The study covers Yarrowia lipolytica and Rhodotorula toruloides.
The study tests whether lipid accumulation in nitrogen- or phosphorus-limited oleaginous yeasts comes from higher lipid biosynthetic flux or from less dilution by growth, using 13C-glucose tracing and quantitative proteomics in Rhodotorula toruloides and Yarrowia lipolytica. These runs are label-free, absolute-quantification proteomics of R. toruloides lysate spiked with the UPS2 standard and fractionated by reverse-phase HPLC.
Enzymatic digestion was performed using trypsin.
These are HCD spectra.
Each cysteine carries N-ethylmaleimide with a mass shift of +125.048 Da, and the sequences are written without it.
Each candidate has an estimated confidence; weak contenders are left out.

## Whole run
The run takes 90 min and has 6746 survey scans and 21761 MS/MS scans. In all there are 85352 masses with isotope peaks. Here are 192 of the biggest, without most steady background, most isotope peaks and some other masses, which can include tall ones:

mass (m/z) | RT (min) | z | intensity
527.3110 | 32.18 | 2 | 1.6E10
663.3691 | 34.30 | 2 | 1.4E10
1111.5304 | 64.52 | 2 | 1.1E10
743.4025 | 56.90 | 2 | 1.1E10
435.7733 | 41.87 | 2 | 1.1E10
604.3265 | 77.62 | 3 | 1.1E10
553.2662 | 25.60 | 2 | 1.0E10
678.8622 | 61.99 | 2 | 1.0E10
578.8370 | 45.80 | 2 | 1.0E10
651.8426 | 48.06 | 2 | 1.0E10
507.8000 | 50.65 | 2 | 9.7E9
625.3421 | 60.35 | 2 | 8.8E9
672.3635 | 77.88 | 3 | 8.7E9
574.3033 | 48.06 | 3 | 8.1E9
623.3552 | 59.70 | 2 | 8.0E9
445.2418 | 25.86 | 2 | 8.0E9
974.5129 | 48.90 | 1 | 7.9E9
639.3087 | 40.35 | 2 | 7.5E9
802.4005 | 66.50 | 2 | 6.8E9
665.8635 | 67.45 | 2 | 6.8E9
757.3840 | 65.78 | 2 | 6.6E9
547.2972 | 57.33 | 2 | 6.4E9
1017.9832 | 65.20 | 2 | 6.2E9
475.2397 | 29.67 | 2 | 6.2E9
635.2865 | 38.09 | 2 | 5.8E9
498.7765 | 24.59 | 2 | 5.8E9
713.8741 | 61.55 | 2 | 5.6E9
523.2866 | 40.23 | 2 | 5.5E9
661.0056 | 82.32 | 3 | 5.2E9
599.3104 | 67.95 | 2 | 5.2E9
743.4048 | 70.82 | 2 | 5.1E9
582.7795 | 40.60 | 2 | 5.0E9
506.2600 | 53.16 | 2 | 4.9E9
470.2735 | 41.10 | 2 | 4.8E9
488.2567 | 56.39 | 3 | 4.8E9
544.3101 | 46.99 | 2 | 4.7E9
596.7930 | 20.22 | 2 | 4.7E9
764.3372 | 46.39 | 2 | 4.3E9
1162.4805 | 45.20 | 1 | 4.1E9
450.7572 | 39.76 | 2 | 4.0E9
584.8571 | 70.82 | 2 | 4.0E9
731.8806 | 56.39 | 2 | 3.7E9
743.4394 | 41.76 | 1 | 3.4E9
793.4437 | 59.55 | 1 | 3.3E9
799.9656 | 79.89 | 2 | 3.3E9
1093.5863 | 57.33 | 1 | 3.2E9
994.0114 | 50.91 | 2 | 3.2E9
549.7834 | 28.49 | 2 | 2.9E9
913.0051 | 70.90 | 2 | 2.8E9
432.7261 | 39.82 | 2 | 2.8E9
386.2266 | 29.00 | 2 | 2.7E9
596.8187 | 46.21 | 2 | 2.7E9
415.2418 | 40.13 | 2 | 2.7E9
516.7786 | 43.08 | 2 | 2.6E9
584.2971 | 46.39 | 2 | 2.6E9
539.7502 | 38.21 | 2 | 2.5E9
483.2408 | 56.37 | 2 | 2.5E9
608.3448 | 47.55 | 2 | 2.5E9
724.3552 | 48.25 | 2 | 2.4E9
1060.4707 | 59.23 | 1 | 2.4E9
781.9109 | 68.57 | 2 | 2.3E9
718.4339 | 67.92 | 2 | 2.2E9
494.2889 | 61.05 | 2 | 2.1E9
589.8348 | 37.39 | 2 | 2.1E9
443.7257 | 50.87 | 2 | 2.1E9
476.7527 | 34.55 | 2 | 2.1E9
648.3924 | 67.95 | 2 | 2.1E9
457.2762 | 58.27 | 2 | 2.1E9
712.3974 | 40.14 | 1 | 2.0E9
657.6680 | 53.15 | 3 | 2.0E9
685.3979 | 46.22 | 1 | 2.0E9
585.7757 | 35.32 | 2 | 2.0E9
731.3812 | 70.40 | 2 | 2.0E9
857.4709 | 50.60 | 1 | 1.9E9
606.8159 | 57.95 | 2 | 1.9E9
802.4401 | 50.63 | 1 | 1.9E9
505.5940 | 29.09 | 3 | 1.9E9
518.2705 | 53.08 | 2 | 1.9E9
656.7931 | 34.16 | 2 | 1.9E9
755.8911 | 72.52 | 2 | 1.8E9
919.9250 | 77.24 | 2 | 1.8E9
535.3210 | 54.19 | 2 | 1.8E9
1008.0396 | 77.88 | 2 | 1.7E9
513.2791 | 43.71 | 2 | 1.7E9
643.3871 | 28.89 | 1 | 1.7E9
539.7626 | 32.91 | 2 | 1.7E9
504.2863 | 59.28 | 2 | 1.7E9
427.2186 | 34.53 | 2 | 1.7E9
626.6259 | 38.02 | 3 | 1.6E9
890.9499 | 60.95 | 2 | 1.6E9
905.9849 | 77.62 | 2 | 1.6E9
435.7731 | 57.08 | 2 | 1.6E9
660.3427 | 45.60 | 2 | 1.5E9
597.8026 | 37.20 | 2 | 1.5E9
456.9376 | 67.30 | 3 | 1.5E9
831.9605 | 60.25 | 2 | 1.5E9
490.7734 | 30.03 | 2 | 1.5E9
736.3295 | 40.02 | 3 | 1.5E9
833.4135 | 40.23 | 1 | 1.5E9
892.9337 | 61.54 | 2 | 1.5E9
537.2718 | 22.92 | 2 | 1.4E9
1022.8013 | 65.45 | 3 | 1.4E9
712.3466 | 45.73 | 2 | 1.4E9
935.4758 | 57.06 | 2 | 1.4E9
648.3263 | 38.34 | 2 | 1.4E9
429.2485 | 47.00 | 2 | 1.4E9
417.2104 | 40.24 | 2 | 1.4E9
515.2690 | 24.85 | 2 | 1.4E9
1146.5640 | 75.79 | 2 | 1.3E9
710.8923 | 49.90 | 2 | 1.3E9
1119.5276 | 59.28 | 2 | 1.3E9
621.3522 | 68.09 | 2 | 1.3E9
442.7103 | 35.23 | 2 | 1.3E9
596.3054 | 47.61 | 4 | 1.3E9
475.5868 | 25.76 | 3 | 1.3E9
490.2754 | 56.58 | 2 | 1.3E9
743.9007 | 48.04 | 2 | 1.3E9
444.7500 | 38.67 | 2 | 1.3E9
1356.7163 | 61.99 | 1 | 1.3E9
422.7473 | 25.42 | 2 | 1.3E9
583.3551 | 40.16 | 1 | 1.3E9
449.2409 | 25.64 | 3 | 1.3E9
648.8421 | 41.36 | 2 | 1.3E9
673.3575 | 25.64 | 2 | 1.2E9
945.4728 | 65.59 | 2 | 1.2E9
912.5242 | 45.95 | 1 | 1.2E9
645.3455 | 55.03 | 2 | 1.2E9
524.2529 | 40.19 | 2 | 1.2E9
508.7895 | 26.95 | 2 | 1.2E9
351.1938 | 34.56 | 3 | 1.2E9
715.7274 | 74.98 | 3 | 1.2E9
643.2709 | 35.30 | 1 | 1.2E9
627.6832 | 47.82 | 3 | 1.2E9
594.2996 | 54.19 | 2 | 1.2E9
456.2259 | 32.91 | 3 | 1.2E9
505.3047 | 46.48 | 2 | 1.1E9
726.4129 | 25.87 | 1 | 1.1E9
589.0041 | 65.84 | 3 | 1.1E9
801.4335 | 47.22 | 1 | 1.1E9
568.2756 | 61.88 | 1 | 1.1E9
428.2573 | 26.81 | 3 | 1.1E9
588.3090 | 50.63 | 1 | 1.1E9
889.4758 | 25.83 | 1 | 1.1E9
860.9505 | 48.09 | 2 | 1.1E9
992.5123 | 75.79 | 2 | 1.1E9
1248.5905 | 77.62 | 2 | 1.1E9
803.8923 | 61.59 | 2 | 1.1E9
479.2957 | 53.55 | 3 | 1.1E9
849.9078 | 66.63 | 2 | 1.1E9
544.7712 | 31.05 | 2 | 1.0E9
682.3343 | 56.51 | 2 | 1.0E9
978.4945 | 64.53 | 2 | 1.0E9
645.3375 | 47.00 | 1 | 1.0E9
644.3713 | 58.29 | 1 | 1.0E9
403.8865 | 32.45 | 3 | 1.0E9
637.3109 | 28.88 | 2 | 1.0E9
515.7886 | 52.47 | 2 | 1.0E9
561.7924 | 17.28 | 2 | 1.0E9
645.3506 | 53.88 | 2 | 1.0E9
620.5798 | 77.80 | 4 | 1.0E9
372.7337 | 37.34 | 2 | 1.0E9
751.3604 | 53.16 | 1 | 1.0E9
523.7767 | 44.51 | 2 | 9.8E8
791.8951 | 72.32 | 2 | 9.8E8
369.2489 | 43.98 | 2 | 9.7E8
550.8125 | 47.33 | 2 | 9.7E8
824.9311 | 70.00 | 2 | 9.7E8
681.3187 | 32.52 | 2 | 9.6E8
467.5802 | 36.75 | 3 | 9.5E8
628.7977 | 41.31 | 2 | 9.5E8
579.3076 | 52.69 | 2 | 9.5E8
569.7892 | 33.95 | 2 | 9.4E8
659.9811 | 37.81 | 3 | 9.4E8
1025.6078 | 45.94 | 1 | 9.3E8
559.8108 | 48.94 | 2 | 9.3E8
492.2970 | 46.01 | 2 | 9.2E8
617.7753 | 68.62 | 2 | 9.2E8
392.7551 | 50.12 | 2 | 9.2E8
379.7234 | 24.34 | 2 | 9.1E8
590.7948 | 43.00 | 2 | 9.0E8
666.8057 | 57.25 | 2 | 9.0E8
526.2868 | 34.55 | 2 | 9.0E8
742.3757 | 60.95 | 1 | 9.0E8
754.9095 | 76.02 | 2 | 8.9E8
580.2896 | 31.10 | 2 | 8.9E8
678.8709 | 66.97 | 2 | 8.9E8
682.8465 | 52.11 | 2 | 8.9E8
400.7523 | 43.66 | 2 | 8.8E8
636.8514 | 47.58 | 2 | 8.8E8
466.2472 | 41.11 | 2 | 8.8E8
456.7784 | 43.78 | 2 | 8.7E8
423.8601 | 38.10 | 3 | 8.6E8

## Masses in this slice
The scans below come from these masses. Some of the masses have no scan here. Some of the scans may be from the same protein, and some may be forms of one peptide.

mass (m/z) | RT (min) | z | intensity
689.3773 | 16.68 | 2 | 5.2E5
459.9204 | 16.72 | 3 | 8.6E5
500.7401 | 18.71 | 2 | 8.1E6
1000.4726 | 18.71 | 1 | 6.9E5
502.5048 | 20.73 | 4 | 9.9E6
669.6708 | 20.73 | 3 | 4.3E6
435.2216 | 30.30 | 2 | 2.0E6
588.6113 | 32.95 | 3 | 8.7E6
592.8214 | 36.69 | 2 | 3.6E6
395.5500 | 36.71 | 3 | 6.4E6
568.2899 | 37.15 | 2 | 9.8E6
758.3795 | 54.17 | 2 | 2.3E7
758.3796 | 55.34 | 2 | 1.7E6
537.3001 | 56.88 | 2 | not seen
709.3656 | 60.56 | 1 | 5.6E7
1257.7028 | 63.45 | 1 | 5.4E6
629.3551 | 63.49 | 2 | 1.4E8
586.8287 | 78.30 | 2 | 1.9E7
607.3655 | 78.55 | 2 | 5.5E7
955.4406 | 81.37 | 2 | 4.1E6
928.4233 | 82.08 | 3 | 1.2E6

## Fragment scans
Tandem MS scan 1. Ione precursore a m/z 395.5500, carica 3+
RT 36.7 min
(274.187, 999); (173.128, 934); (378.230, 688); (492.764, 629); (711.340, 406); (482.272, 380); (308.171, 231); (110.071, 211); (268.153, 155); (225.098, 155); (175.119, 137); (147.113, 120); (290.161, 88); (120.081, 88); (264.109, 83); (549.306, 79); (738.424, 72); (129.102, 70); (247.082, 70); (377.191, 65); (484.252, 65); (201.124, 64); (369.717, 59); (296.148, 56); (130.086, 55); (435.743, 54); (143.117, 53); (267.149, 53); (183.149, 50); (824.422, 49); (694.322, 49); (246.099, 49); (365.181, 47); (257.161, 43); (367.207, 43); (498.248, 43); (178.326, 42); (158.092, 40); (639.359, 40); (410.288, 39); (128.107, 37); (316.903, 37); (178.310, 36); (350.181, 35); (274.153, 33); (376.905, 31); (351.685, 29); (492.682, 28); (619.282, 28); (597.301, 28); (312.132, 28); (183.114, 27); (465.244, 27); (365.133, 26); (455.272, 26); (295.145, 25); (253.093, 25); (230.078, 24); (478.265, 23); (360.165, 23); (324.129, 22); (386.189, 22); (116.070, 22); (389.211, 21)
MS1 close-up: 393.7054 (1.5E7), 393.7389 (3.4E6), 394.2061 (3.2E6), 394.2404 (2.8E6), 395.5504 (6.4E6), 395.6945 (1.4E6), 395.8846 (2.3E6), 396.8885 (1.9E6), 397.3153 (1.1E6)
Match: SLNDPIRDVR
Confidence: 99%
Ions assigned: y1-17 158.092 | a2 173.128 | y1 175.119 | b2-18 183.114 | b2 201.124 | ND internal 230.078 | y2-17 257.161 | y2 274.187 | y6-17(2+) 369.717 | y6(2+) 378.230 | y3 389.211 | y7(2+) 435.743 | DPIR internal 482.272 | y8-17(2+) 484.252 | y8(2+) 492.764 | y9(2+) 549.306 | y6-17 738.424

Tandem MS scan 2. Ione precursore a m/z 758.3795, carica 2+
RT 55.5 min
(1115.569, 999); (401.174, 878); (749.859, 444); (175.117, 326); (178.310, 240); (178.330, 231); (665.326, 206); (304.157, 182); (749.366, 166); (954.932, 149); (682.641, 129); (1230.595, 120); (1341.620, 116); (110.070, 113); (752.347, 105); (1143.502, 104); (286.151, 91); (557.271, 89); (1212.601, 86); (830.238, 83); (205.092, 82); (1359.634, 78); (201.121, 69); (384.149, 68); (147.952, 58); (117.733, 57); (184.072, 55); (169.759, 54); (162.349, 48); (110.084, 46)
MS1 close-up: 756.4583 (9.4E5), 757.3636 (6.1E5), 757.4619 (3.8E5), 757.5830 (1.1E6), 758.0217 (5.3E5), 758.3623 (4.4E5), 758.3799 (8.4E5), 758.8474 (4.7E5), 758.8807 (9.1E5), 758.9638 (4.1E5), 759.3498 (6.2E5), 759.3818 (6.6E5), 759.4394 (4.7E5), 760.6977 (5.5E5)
Match: REDGEWVVAAVER
Confidence: 99%
Ions assigned: y1 175.117 | b2 286.151 | y2 304.157 | b3-17 384.149 | b3 401.174 | b10(2+) 557.271 | p-18(2+) 749.366 | p-17(2+) 749.859 | y10 1115.569 | b11 1212.601 | y11 1230.595 | b12 1341.620 | y12 1359.634

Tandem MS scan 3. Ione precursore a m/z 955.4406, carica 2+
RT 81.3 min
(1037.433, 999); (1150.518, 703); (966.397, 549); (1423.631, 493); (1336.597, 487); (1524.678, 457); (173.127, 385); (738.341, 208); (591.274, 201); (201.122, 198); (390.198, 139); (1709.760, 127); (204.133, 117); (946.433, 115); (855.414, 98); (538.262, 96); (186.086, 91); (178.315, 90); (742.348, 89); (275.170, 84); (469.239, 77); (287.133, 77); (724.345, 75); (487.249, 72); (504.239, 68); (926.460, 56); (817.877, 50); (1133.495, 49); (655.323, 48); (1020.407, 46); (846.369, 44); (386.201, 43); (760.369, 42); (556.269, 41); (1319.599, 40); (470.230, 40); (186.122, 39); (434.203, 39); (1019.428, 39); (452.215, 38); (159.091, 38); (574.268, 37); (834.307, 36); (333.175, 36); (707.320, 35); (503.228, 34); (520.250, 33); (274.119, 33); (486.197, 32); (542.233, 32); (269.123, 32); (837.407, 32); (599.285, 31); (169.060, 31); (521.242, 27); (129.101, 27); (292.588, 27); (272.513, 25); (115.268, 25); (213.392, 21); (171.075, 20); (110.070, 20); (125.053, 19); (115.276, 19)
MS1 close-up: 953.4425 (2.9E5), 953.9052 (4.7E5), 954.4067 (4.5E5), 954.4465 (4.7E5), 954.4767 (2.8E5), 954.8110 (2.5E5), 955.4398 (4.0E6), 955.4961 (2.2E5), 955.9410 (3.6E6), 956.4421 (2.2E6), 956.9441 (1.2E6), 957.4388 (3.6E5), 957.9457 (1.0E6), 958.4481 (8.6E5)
Match: SIGQTSWLACFSNGEGK
Confidence: 99%
Ions assigned: y1-18 129.101 | Imm-W 159.091 | a2 173.127 | GQ internal 186.086 | y2-18 186.122 | b2 201.122 | y2 204.133 | GQT-18 internal 269.123 | SW internal 274.119 | GQT internal 287.133 | y3 333.175 | b4 386.201 | y4 390.198 | b5-18 469.239 | b5-17 470.230 | b5 487.249 | QTSW internal 503.228 | y5 504.239 | b6-18 556.269 | y6 591.274 | y7 738.341 | b7-18 742.348 | b7 760.369 | y14-18(2+) 817.877 | y15-18(2+) 846.369 | b9-18 926.460 | p-18(2+) 946.433 | y8 966.397 | y9-18 1019.428 | y9-17 1020.407 | y9 1037.433 | y10-17 1133.495 | y10 1150.518 | b11 1319.599 | y11 1336.597 | y12 1423.631 | y13 1524.678 | y15 1709.760

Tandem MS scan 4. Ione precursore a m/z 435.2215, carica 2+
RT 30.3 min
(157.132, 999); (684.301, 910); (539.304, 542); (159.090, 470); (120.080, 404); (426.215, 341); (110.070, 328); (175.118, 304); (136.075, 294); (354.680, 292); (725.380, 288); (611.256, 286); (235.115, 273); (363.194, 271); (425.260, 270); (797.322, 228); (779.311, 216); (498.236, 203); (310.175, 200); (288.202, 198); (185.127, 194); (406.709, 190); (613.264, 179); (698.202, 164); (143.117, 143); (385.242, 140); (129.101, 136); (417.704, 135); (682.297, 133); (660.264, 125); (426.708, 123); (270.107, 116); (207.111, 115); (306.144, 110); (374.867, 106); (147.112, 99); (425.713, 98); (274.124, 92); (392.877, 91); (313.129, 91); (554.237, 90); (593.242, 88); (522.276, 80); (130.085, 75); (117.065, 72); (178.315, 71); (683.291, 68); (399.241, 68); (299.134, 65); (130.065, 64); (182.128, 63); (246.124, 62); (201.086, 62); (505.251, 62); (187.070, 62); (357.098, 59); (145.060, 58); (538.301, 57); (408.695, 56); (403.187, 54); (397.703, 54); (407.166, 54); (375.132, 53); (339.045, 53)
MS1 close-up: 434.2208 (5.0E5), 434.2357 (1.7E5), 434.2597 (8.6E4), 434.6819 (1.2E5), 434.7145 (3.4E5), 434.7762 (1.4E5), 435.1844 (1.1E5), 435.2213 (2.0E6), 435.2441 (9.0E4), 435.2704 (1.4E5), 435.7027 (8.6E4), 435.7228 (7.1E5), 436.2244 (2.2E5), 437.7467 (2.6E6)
Match: GSWNHIR
Confidence: 99%
Ions assigned: Imm-H 110.070 | a2 117.065 | b2 145.060 | Imm-W 159.090 | y1 175.118 | y2 288.202 | b3-18 313.129 | y5-17(2+) 354.680 | y5(2+) 363.194 | y6-18(2+) 397.703 | y6(2+) 406.709 | y3 425.260 | p-18(2+) 426.215 | p-17(2+) 426.708 | y4-17 522.276 | y4 539.304 | y5 725.380

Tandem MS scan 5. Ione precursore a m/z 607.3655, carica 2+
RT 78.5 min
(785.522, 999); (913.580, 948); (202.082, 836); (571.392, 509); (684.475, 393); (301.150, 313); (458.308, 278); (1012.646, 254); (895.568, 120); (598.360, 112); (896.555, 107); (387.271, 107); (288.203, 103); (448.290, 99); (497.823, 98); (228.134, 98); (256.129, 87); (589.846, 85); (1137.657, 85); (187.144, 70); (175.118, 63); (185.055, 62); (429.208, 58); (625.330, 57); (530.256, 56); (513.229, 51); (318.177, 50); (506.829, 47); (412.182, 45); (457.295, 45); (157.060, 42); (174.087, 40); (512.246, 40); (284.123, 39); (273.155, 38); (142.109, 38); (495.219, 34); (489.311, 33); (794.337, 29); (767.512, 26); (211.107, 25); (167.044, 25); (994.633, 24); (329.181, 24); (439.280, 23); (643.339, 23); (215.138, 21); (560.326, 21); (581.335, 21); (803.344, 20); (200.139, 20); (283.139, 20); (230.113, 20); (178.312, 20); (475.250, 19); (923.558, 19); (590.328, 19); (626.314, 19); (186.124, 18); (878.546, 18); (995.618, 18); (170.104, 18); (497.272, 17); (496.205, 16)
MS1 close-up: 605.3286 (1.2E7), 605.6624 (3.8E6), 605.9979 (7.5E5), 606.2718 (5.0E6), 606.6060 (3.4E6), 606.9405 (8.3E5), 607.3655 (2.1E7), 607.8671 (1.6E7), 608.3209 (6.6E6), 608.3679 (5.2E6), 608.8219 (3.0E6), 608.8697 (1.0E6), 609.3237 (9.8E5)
Match: SNVQTILAVLR
Confidence: 99%
Ions assigned: a2 174.087 | y1 175.118 | b2-17 185.055 | TI-28 internal 187.144 | VQ-28 internal 200.139 | b2 202.082 | TI internal 215.138 | VQ internal 228.134 | QT internal 230.113 | a3 273.155 | b3-18 283.139 | b3-17 284.123 | y2 288.203 | b3 301.150 | VQT internal 329.181 | y3 387.271 | b4-17 412.182 | b4 429.208 | y8-18(2+) 448.290 | y8(2+) 457.295 | y4 458.308 | y9-18(2+) 497.823 | y9(2+) 506.829 | b5-18 512.246 | b5-17 513.229 | b5 530.256 | y5 571.392 | p-18(2+) 598.360 | b6-18 625.330 | b6-17 626.314 | b6 643.339 | y6 684.475 | y7-18 767.512 | y7 785.522 | y8-18 895.568 | y8-17 896.555 | y8 913.580 | y9-18 994.633 | y9-17 995.618 | y9 1012.646

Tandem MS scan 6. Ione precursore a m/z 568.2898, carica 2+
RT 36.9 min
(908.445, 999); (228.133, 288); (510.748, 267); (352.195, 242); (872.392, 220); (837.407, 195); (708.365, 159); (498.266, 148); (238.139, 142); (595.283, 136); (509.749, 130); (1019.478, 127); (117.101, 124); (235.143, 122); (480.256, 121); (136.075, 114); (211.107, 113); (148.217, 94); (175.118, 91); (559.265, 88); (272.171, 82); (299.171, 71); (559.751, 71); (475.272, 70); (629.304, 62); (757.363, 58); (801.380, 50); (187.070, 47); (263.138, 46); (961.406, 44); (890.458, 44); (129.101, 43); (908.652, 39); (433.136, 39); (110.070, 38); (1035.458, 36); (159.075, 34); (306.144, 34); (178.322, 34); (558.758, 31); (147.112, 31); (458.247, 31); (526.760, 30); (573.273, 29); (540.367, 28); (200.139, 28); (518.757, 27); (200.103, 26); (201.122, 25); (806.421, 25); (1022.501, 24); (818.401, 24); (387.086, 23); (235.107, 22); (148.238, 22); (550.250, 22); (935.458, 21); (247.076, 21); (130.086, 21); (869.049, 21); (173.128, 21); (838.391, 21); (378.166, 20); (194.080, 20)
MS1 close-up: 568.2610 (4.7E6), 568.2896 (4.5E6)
Match: VQAEIDAYAR
Confidence: 99%
Ions assigned: Imm-Y 136.075 | DA-28 internal 159.075 | y1 175.118 | DA internal 187.070 | QA internal 200.103 | a2 200.139 | b2-17 211.107 | b2 228.133 | AY internal 235.107 | b3 299.171 | AYA internal 306.144 | y4 480.256 | y9-18(2+) 509.749 | y9(2+) 518.757 | y5 595.283 | y6 708.365 | y7 837.407 | y8 908.445 | y9-17 1019.478

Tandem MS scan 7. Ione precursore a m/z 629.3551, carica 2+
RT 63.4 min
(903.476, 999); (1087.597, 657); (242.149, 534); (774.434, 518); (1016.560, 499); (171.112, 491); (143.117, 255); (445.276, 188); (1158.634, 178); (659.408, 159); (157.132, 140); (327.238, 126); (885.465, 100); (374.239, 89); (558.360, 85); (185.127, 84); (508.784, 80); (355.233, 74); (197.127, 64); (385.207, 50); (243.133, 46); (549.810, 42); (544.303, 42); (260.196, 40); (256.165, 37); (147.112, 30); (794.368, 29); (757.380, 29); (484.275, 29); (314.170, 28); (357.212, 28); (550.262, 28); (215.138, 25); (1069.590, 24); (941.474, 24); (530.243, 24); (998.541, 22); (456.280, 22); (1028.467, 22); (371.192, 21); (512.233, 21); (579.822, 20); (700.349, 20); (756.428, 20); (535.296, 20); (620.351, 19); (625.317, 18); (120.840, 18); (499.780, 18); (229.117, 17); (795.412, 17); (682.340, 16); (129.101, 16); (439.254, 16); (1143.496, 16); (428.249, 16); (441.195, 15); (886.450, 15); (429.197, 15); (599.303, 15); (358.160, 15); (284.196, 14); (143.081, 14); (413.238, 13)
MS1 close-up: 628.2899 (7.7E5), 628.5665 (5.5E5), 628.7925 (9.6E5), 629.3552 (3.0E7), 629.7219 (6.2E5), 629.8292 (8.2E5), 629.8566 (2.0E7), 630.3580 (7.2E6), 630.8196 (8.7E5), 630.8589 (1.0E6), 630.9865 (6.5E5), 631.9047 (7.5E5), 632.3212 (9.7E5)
Match: VAALEDTIANLK
Confidence: 99%
Ions assigned: y1-18 129.101 | AA internal 143.081 | a2 143.117 | y1 147.112 | AL-28 internal 157.132 | b2 171.112 | AL internal 185.127 | TI-18 internal 197.127 | TI internal 215.138 | b3 242.149 | LE internal 243.133 | AAL internal 256.165 | y2 260.196 | ALE internal 314.170 | a4 327.238 | b4 355.233 | y3-17 357.212 | LED internal 358.160 | y3 374.239 | AALE internal 385.207 | y4-17 428.249 | ALED internal 429.197 | y4 445.276 | a5 456.280 | b5 484.275 | y9-18(2+) 499.780 | y9(2+) 508.784 | y10-18(2+) 535.296 | y10(2+) 544.303 | y5 558.360 | y11(2+) 579.822 | b6 599.303 | p-18(2+) 620.351 | y6 659.408 | b7-18 682.340 | b7 700.349 | y7-18 756.428 | y7 774.434 | y8-18 885.465 | y8-17 886.450 | y8 903.476 | y9-18 998.541 | y9 1016.560 | y10-18 1069.590 | y10 1087.597 | y11 1158.634

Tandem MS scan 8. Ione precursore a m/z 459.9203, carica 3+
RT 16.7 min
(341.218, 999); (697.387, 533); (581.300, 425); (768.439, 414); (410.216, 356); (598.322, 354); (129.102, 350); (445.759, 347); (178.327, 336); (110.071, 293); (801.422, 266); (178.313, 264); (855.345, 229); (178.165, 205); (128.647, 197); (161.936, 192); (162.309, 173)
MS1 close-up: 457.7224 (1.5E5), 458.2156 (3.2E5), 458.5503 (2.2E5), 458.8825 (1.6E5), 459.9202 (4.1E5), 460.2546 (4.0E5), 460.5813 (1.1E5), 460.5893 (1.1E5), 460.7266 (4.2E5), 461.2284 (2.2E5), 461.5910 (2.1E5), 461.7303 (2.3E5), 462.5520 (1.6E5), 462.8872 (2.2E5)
Match: KQPQQAVQEPPK
Confidence: 90%
Ions assigned: y1-18 129.102 | y3 341.218 | y5-17 581.300 | y5 598.322 | y6 697.387 | y7 768.439

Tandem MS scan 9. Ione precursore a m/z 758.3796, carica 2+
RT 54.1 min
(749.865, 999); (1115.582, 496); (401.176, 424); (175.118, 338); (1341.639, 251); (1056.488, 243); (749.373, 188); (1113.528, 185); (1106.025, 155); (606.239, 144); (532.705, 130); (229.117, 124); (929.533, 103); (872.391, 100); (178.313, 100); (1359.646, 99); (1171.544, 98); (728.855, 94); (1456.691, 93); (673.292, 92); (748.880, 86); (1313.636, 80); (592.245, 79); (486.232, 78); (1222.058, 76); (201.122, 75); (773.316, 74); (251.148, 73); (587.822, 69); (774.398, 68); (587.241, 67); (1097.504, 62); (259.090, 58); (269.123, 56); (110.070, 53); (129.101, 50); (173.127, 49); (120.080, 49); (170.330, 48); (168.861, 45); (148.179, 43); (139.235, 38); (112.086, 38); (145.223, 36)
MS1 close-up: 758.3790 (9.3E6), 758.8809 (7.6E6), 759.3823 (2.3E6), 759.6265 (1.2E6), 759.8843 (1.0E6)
The same precursor as scan 2. Shared peaks include that scan's b3, b12, y1, y10 and y12.
Match: REDGEWVVAAVER
Confidence: 99%
Ions assigned: Imm-R-17 112.086 | y1 175.118 | VE-28 internal 201.122 | VE internal 229.117 | b2-17 269.123 | b3 401.176 | b8(2+) 486.232 | b5 587.241 | p-18(2+) 749.373 | p-17(2+) 749.865 | b6 773.316 | b7 872.391 | b10 1113.528 | y10 1115.582 | a12 1313.636 | b12 1341.639 | y12 1359.646

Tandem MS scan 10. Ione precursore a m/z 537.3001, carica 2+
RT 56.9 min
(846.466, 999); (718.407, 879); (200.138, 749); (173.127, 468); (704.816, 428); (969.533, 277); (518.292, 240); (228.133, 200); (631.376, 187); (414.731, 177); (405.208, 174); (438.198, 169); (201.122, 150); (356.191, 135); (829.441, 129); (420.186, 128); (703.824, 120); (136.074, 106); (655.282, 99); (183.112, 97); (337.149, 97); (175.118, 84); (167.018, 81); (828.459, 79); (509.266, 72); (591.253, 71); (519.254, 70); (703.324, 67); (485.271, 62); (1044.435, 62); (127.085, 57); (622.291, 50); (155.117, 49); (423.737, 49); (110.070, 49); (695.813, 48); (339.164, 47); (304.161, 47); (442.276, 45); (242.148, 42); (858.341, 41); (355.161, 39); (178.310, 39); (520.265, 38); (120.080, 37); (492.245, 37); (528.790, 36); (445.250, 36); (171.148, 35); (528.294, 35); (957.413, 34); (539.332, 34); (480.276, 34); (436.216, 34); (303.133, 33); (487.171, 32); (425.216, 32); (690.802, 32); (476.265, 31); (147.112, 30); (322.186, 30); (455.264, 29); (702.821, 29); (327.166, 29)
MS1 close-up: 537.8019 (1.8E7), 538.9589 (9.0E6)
Match: NLQSLLTER
Confidence: 99%
Ions assigned: SL-28 internal 173.127 | y1 175.118 | SL-18 internal 183.112 | a2 200.138 | SL internal 201.122 | b2 228.133 | LQ internal 242.148 | y2 304.161 | b3-17 339.164 | b3 356.191 | y3 405.208 | y7-18(2+) 414.731 | y7(2+) 423.737 | b4-18 425.216 | y8(2+) 480.276 | y4 518.292 | p-18(2+) 528.294 | p-17(2+) 528.790 | y5 631.376 | y6 718.407 | y7-18 828.459 | y7-17 829.441 | y7 846.466

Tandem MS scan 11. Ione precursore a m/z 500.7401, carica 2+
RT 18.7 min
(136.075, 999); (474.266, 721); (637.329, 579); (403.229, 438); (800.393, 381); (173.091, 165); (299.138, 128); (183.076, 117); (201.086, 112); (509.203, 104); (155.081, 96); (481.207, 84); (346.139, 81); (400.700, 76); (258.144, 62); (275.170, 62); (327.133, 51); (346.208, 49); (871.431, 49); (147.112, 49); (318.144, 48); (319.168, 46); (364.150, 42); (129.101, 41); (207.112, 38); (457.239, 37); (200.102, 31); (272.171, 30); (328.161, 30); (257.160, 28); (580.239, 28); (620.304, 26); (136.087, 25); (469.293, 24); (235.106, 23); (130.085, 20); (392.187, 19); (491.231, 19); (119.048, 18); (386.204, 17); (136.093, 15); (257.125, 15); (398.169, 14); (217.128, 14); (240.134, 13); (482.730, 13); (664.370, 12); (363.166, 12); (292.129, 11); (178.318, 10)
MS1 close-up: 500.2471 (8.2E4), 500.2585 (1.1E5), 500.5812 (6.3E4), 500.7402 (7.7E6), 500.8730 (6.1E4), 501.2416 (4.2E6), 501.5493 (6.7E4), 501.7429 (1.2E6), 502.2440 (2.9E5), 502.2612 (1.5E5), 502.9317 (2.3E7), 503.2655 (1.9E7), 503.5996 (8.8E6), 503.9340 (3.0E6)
Match: EAYYAGAQK
Confidence: 99%
Ions assigned: y1-18 129.101 | y1-17 130.085 | Imm-Y 136.075 | y1 147.112 | a2 173.091 | b2-18 183.076 | AQ internal 200.102 | b2 201.086 | AY-28 internal 207.112 | AY internal 235.106 | GAQ internal 257.125 | y2-18 257.160 | y2-17 258.144 | y2 275.170 | YAG internal 292.129 | YY-28 internal 299.138 | y6(2+) 319.168 | YY internal 327.133 | AGAQ internal 328.161 | b3-18 346.139 | y3 346.208 | YAGA internal 363.166 | b3 364.150 | y4-17 386.204 | y7-17(2+) 392.187 | AYY internal 398.169 | y7(2+) 400.700 | y4 403.229 | y5-17 457.239 | y5 474.266 | b4-18 509.203 | b5-18 580.239 | y6-17 620.304 | y6 637.329 | y7 800.393 | y8 871.431

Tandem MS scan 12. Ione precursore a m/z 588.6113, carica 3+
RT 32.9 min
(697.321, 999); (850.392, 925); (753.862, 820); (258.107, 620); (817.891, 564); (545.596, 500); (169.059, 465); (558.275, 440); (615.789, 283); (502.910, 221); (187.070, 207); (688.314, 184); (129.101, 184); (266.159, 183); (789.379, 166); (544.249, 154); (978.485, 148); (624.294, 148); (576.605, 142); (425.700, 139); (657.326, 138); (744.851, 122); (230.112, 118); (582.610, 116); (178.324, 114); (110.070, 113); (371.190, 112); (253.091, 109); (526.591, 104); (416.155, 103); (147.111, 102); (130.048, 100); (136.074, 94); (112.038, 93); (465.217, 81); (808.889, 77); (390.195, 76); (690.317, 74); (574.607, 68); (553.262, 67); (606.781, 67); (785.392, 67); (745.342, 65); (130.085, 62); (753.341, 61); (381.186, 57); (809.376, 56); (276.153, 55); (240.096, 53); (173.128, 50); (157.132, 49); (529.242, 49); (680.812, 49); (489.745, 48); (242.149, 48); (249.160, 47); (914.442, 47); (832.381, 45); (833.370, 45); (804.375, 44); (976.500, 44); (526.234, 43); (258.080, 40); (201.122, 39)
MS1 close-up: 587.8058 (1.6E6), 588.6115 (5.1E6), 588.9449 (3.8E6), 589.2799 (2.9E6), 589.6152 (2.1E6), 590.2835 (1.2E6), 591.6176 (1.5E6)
Match: (ac)-SGALYDHKPEAYNEK
Confidence: 99%
Ions assigned: Imm-H 110.070 | y1-18 129.101 | b1 130.048 | y1-17 130.085 | Imm-Y 136.074 | y1 147.111 | b2-18 169.059 | b2 187.070 | a3 230.112 | b3-18 240.096 | GAL internal 242.149 | DH internal 253.091 | b3 258.107 | HK internal 266.159 | y2 276.153 | b4 371.190 | DHK internal 381.186 | y3 390.195 | YDH internal 416.155 | y7(2+) 425.700 | y8(2+) 489.745 | y12(3+) 502.910 | y13(3+) 526.591 | LYDH internal 529.242 | YDHK internal 544.249 | y14(3+) 545.596 | y4 553.262 | y9(2+) 558.275 | p-18(3+) 582.610 | y10-18(2+) 606.781 | y10(2+) 615.789 | y5 624.294 | y11-18(2+) 688.314 | y11(2+) 697.321 | b13(2+) 744.851 | y12-17(2+) 745.342 | y6 753.341 | y12(2+) 753.862 | y13(2+) 789.379 | y14-18(2+) 808.889 | y14(2+) 817.891 | y7-18 832.381 | y7-17 833.370 | y7 850.392 | b8 914.442 | y8 978.485

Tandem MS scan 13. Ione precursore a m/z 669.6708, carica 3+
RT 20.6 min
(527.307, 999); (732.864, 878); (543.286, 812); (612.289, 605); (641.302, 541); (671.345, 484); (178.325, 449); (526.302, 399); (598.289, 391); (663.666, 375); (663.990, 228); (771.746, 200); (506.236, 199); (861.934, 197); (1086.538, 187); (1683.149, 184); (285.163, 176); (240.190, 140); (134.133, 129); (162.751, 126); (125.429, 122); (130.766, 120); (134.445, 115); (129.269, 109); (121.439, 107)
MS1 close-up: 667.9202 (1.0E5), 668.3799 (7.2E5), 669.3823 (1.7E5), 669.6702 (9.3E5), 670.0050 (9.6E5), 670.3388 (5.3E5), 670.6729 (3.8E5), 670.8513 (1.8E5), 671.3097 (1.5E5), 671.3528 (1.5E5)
Match: AGRPPASSSSSTHLQPPSSR
Confidence: 90%
Ions assigned: b3 285.163 | y5 543.286 | b13(2+) 612.289 | p-18(3+) 663.666 | p-17(3+) 663.990 | y6 671.345 | b15(2+) 732.864 | y17(2+) 861.934 | b12 1086.538

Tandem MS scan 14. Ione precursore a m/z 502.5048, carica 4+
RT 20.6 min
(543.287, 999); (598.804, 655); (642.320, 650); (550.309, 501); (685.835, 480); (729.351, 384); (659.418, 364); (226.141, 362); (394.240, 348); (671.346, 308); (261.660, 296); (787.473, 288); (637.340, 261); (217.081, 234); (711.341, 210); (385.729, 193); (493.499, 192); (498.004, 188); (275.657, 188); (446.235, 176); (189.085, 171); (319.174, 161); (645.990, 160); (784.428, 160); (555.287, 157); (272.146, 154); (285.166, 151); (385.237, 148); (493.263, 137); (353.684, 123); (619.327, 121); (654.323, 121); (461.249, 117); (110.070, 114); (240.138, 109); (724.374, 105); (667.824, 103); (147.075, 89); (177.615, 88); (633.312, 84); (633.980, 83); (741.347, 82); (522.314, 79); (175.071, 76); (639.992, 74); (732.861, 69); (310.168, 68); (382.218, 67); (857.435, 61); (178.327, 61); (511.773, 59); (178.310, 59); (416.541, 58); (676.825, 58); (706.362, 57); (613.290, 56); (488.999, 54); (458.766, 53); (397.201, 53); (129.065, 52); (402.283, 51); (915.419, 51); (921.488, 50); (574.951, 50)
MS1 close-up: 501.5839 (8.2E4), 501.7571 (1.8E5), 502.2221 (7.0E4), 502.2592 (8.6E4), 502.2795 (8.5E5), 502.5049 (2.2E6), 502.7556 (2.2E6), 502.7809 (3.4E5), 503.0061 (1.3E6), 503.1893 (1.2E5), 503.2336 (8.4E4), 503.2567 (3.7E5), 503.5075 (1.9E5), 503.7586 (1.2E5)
The same neutral mass as scan 13, at another charge and at about the same time. Recurring here: that scan's b3, b15(2+), y5 and y6.
Match: AGRPPASSSSSTHLQPPSSR
Confidence: 99%
Ions assigned: Imm-H 110.070 | b2 129.065 | SS-28 internal 147.075 | SS internal 175.071 | ST internal 189.085 | b5(2+) 240.138 | y5(2+) 272.146 | b6(2+) 275.657 | b3 285.166 | b7-18(2+) 310.168 | b7(2+) 319.174 | b8-18(2+) 353.684 | b4 382.218 | b9-18(2+) 397.201 | y4 446.235 | y8(2+) 461.249 | p-18(4+) 498.004 | y9(2+) 511.773 | a6 522.314 | y5 543.287 | b6 550.309 | y10(2+) 555.287 | y17(3+) 574.951 | y11(2+) 598.804 | b7-18 619.327 | y12-18(2+) 633.312 | b7 637.340 | y12(2+) 642.320 | y19(3+) 645.990 | y6-17 654.323 | y6 671.346 | y13-18(2+) 676.825 | y13(2+) 685.835 | b8-18 706.362 | b8 724.374 | y14(2+) 729.351 | b15(2+) 732.861 | y7 784.428 | y8 921.488

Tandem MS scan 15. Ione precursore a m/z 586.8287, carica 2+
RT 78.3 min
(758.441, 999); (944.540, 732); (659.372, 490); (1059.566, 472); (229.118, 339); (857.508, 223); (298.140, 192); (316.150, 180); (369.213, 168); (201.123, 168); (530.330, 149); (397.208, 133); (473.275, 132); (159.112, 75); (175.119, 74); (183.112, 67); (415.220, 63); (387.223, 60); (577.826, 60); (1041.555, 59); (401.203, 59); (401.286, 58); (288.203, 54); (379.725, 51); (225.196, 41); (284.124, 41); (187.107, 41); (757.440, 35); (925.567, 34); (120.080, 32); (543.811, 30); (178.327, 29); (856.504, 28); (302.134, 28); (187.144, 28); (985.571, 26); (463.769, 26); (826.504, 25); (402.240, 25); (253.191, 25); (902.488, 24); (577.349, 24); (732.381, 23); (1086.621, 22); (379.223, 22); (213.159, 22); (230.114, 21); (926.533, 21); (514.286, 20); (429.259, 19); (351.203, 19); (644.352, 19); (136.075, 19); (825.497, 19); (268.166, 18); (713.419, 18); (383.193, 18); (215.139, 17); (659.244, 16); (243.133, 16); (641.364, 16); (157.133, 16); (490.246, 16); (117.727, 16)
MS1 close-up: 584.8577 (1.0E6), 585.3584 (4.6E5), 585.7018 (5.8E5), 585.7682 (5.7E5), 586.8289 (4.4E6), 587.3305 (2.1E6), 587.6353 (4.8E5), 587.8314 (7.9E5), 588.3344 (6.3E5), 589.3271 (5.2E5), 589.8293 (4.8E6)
Match: IDSVVEELLR
Confidence: 99%
Ions assigned: SV-28 internal 159.112 | y1 175.119 | SV internal 187.107 | a2 201.123 | EL-28 internal 215.139 | b2 229.118 | EL internal 243.133 | DSV-18 internal 284.124 | y2 288.203 | b3-18 298.140 | DSV internal 302.134 | b3 316.150 | y6(2+) 379.725 | a4 387.223 | b4-18 397.208 | DSVV internal 401.203 | y3 401.286 | b4 415.220 | y7(2+) 429.259 | y8-18(2+) 463.769 | b5 514.286 | y4 530.330 | p-18(2+) 577.826 | y5-18 641.364 | y5 659.372 | y6 758.441 | y7 857.508 | y8-18 926.533 | y8 944.540 | y9-18 1041.555 | y9 1059.566

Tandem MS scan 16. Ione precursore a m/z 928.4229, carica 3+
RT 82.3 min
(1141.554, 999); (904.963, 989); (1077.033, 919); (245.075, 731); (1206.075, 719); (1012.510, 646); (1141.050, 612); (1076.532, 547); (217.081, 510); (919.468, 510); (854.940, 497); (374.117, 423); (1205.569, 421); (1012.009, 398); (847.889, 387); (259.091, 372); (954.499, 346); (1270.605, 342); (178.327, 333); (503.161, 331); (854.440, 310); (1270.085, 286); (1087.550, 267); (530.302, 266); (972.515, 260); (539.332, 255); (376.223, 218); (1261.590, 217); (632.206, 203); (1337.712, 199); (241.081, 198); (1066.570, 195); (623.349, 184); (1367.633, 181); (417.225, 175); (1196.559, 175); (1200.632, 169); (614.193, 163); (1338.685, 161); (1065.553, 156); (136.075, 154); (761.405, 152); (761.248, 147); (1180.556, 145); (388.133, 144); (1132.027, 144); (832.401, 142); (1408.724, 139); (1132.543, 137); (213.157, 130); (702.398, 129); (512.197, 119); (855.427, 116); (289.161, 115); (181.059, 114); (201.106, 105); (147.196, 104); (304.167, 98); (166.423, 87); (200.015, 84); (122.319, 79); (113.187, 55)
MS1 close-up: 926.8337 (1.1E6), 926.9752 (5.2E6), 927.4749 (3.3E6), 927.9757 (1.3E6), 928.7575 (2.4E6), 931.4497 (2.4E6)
Match: NEEEEEDVTGELAHLDQSNIIEGGR
Confidence: 90%
Ions assigned: y3 289.161 | EEED internal 503.161 | b5-17 614.193 | y16(2+) 854.940 | y19(2+) 1012.510 | y20(2+) 1077.033 | y21-18(2+) 1132.543 | y21(2+) 1141.554 | y22(2+) 1206.075 | y23-18(2+) 1261.590 | y23(2+) 1270.605 | y12 1338.685

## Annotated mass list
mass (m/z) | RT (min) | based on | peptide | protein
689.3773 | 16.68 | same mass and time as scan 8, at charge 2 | KQPQQAVQEPPK | BY PROTMAP: gi|472587294|gb|EMS24793.1| Sec1 family protein [Rhodosporidium toruloides NP11] gi|647401221|emb|CDR47304.1| RHTO0S14e01970g1_1 [Rhodosporidium toruloides] (A0A0K3CEC5)
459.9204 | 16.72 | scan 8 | KQPQQAVQEPPK | BY PROTMAP: gi|472587294|gb|EMS24793.1| Sec1 family protein [Rhodosporidium toruloides NP11] gi|647401221|emb|CDR47304.1| RHTO0S14e01970g1_1 [Rhodosporidium toruloides] (A0A0K3CEC5)
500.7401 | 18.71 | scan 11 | EAYYAGAQK | BY PROTMAP: gi|472586493|gb|EMS24012.1| MFS monosaccharide transporter [Rhodosporidium toruloides NP11] gi|647397897|emb|CDR41299.1| RHTO0S06e00452g1_1 [Rhodosporidium toruloides] (A0A0K3CCU2)
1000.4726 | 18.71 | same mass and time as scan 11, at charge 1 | EAYYAGAQK | BY PROTMAP: gi|472586493|gb|EMS24012.1| MFS monosaccharide transporter [Rhodosporidium toruloides NP11] gi|647397897|emb|CDR41299.1| RHTO0S06e00452g1_1 [Rhodosporidium toruloides] (A0A0K3CCU2)
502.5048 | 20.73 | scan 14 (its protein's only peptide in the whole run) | AGRPPASSSSSTHLQPPSSR | Golgi apparatus membrane protein TVP23 (A0A2T0AGD2) (rests on one peptide)
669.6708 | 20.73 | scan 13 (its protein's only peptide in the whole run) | AGRPPASSSSSTHLQPPSSR | Golgi apparatus membrane protein TVP23 (A0A2T0AGD2) (rests on one peptide)
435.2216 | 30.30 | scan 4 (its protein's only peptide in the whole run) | GSWNHIR | IPT/TIG domain-containing protein (A0A0K3CN29) (rests on one peptide)
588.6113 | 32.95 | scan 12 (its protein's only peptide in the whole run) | (ac)-SGALYDHKPEAYNEK | BY PROTMAP: gi|472582429|gb|EMS20115.1| neutral amino acid permease [Rhodosporidium toruloides NP11] gi|647402443|emb|CDR48697.1| RHTO0S19e02674g1_1 [Rhodosporidium toruloides] (A0A0K3CLH5) (rests on one peptide)
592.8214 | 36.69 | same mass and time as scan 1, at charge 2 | SLNDPIRDVR | Zn(2)-C6 fungal-type domain-containing protein (A0A2T0AJC4)
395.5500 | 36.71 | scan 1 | SLNDPIRDVR | Zn(2)-C6 fungal-type domain-containing protein (A0A2T0AJC4)
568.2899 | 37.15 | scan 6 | VQAEIDAYAR | BY PROTMAP: gi|472587294|gb|EMS24793.1| Sec1 family protein [Rhodosporidium toruloides NP11] gi|647401221|emb|CDR47304.1| RHTO0S14e01970g1_1 [Rhodosporidium toruloides] (A0A0K3CEC5)
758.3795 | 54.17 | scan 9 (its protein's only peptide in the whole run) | REDGEWVVAAVER | Phosphomevalonate kinase (A0A0K3C7I9) (rests on one peptide)
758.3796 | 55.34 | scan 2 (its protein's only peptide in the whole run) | REDGEWVVAAVER | Phosphomevalonate kinase (A0A0K3C7I9) (rests on one peptide)
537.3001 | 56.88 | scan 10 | NLQSLLTER | Stomatin family protein (A0A511KGS8)
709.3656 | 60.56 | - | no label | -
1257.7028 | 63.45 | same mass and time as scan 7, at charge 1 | VAALEDTIANLK | Zn(2)-C6 fungal-type domain-containing protein (A0A2T0AJC4)
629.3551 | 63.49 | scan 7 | VAALEDTIANLK | Zn(2)-C6 fungal-type domain-containing protein (A0A2T0AJC4)
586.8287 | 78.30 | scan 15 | IDSVVEELLR | Zn(2)-C6 fungal-type domain-containing protein (A0A2T0AJC4)
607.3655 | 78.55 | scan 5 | SNVQTILAVLR | Zn(2)-C6 fungal-type domain-containing protein (A0A2T0AJC4)
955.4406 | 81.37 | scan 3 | SIGQTSWLACFSNGEGK | BY PROTMAP: gi|472586493|gb|EMS24012.1| MFS monosaccharide transporter [Rhodosporidium toruloides NP11] gi|647397897|emb|CDR41299.1| RHTO0S06e00452g1_1 [Rhodosporidium toruloides] (A0A0K3CCU2)
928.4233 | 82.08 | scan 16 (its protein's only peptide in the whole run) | NEEEEEDVTGELAHLDQSNIIEGGR | RHTO0S03e12398g1_1 (A0A061ATJ2) (rests on one peptide)

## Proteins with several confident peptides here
- Scans 1, 5, 7 and 15: 4 peptides of Zn(2)-C6 fungal-type domain-containing protein (AAT19DRAFT_9164, A0A2T0AJC4). These scans cover residues 93-104, 535-544, 679-689 and 772-781 of its 837 residues.
- Scans 3 and 11: 2 peptides of BY PROTMAP: gi|472586493|gb|EMS24012.1| MFS monosaccharide transporter [Rhodosporidium toruloides NP11] gi|647397897|emb|CDR41299.1| RHTO0S06e00452g1_1 [Rhodosporidium toruloides] (FGENESH: predicted gene_2.16, A0A0K3CCU2). These scans cover residues 258-274 and 507-515 of its 532 residues.
- Scans 6 and 8: 2 peptides of BY PROTMAP: gi|472587294|gb|EMS24793.1| Sec1 family protein [Rhodosporidium toruloides NP11] gi|647401221|emb|CDR47304.1| RHTO0S14e01970g1_1 [Rhodosporidium toruloides] (FGENESH: predicted gene_2.581, A0A0K3CEC5). These scans cover residues 100-111 and 239-248 of its 750 residues.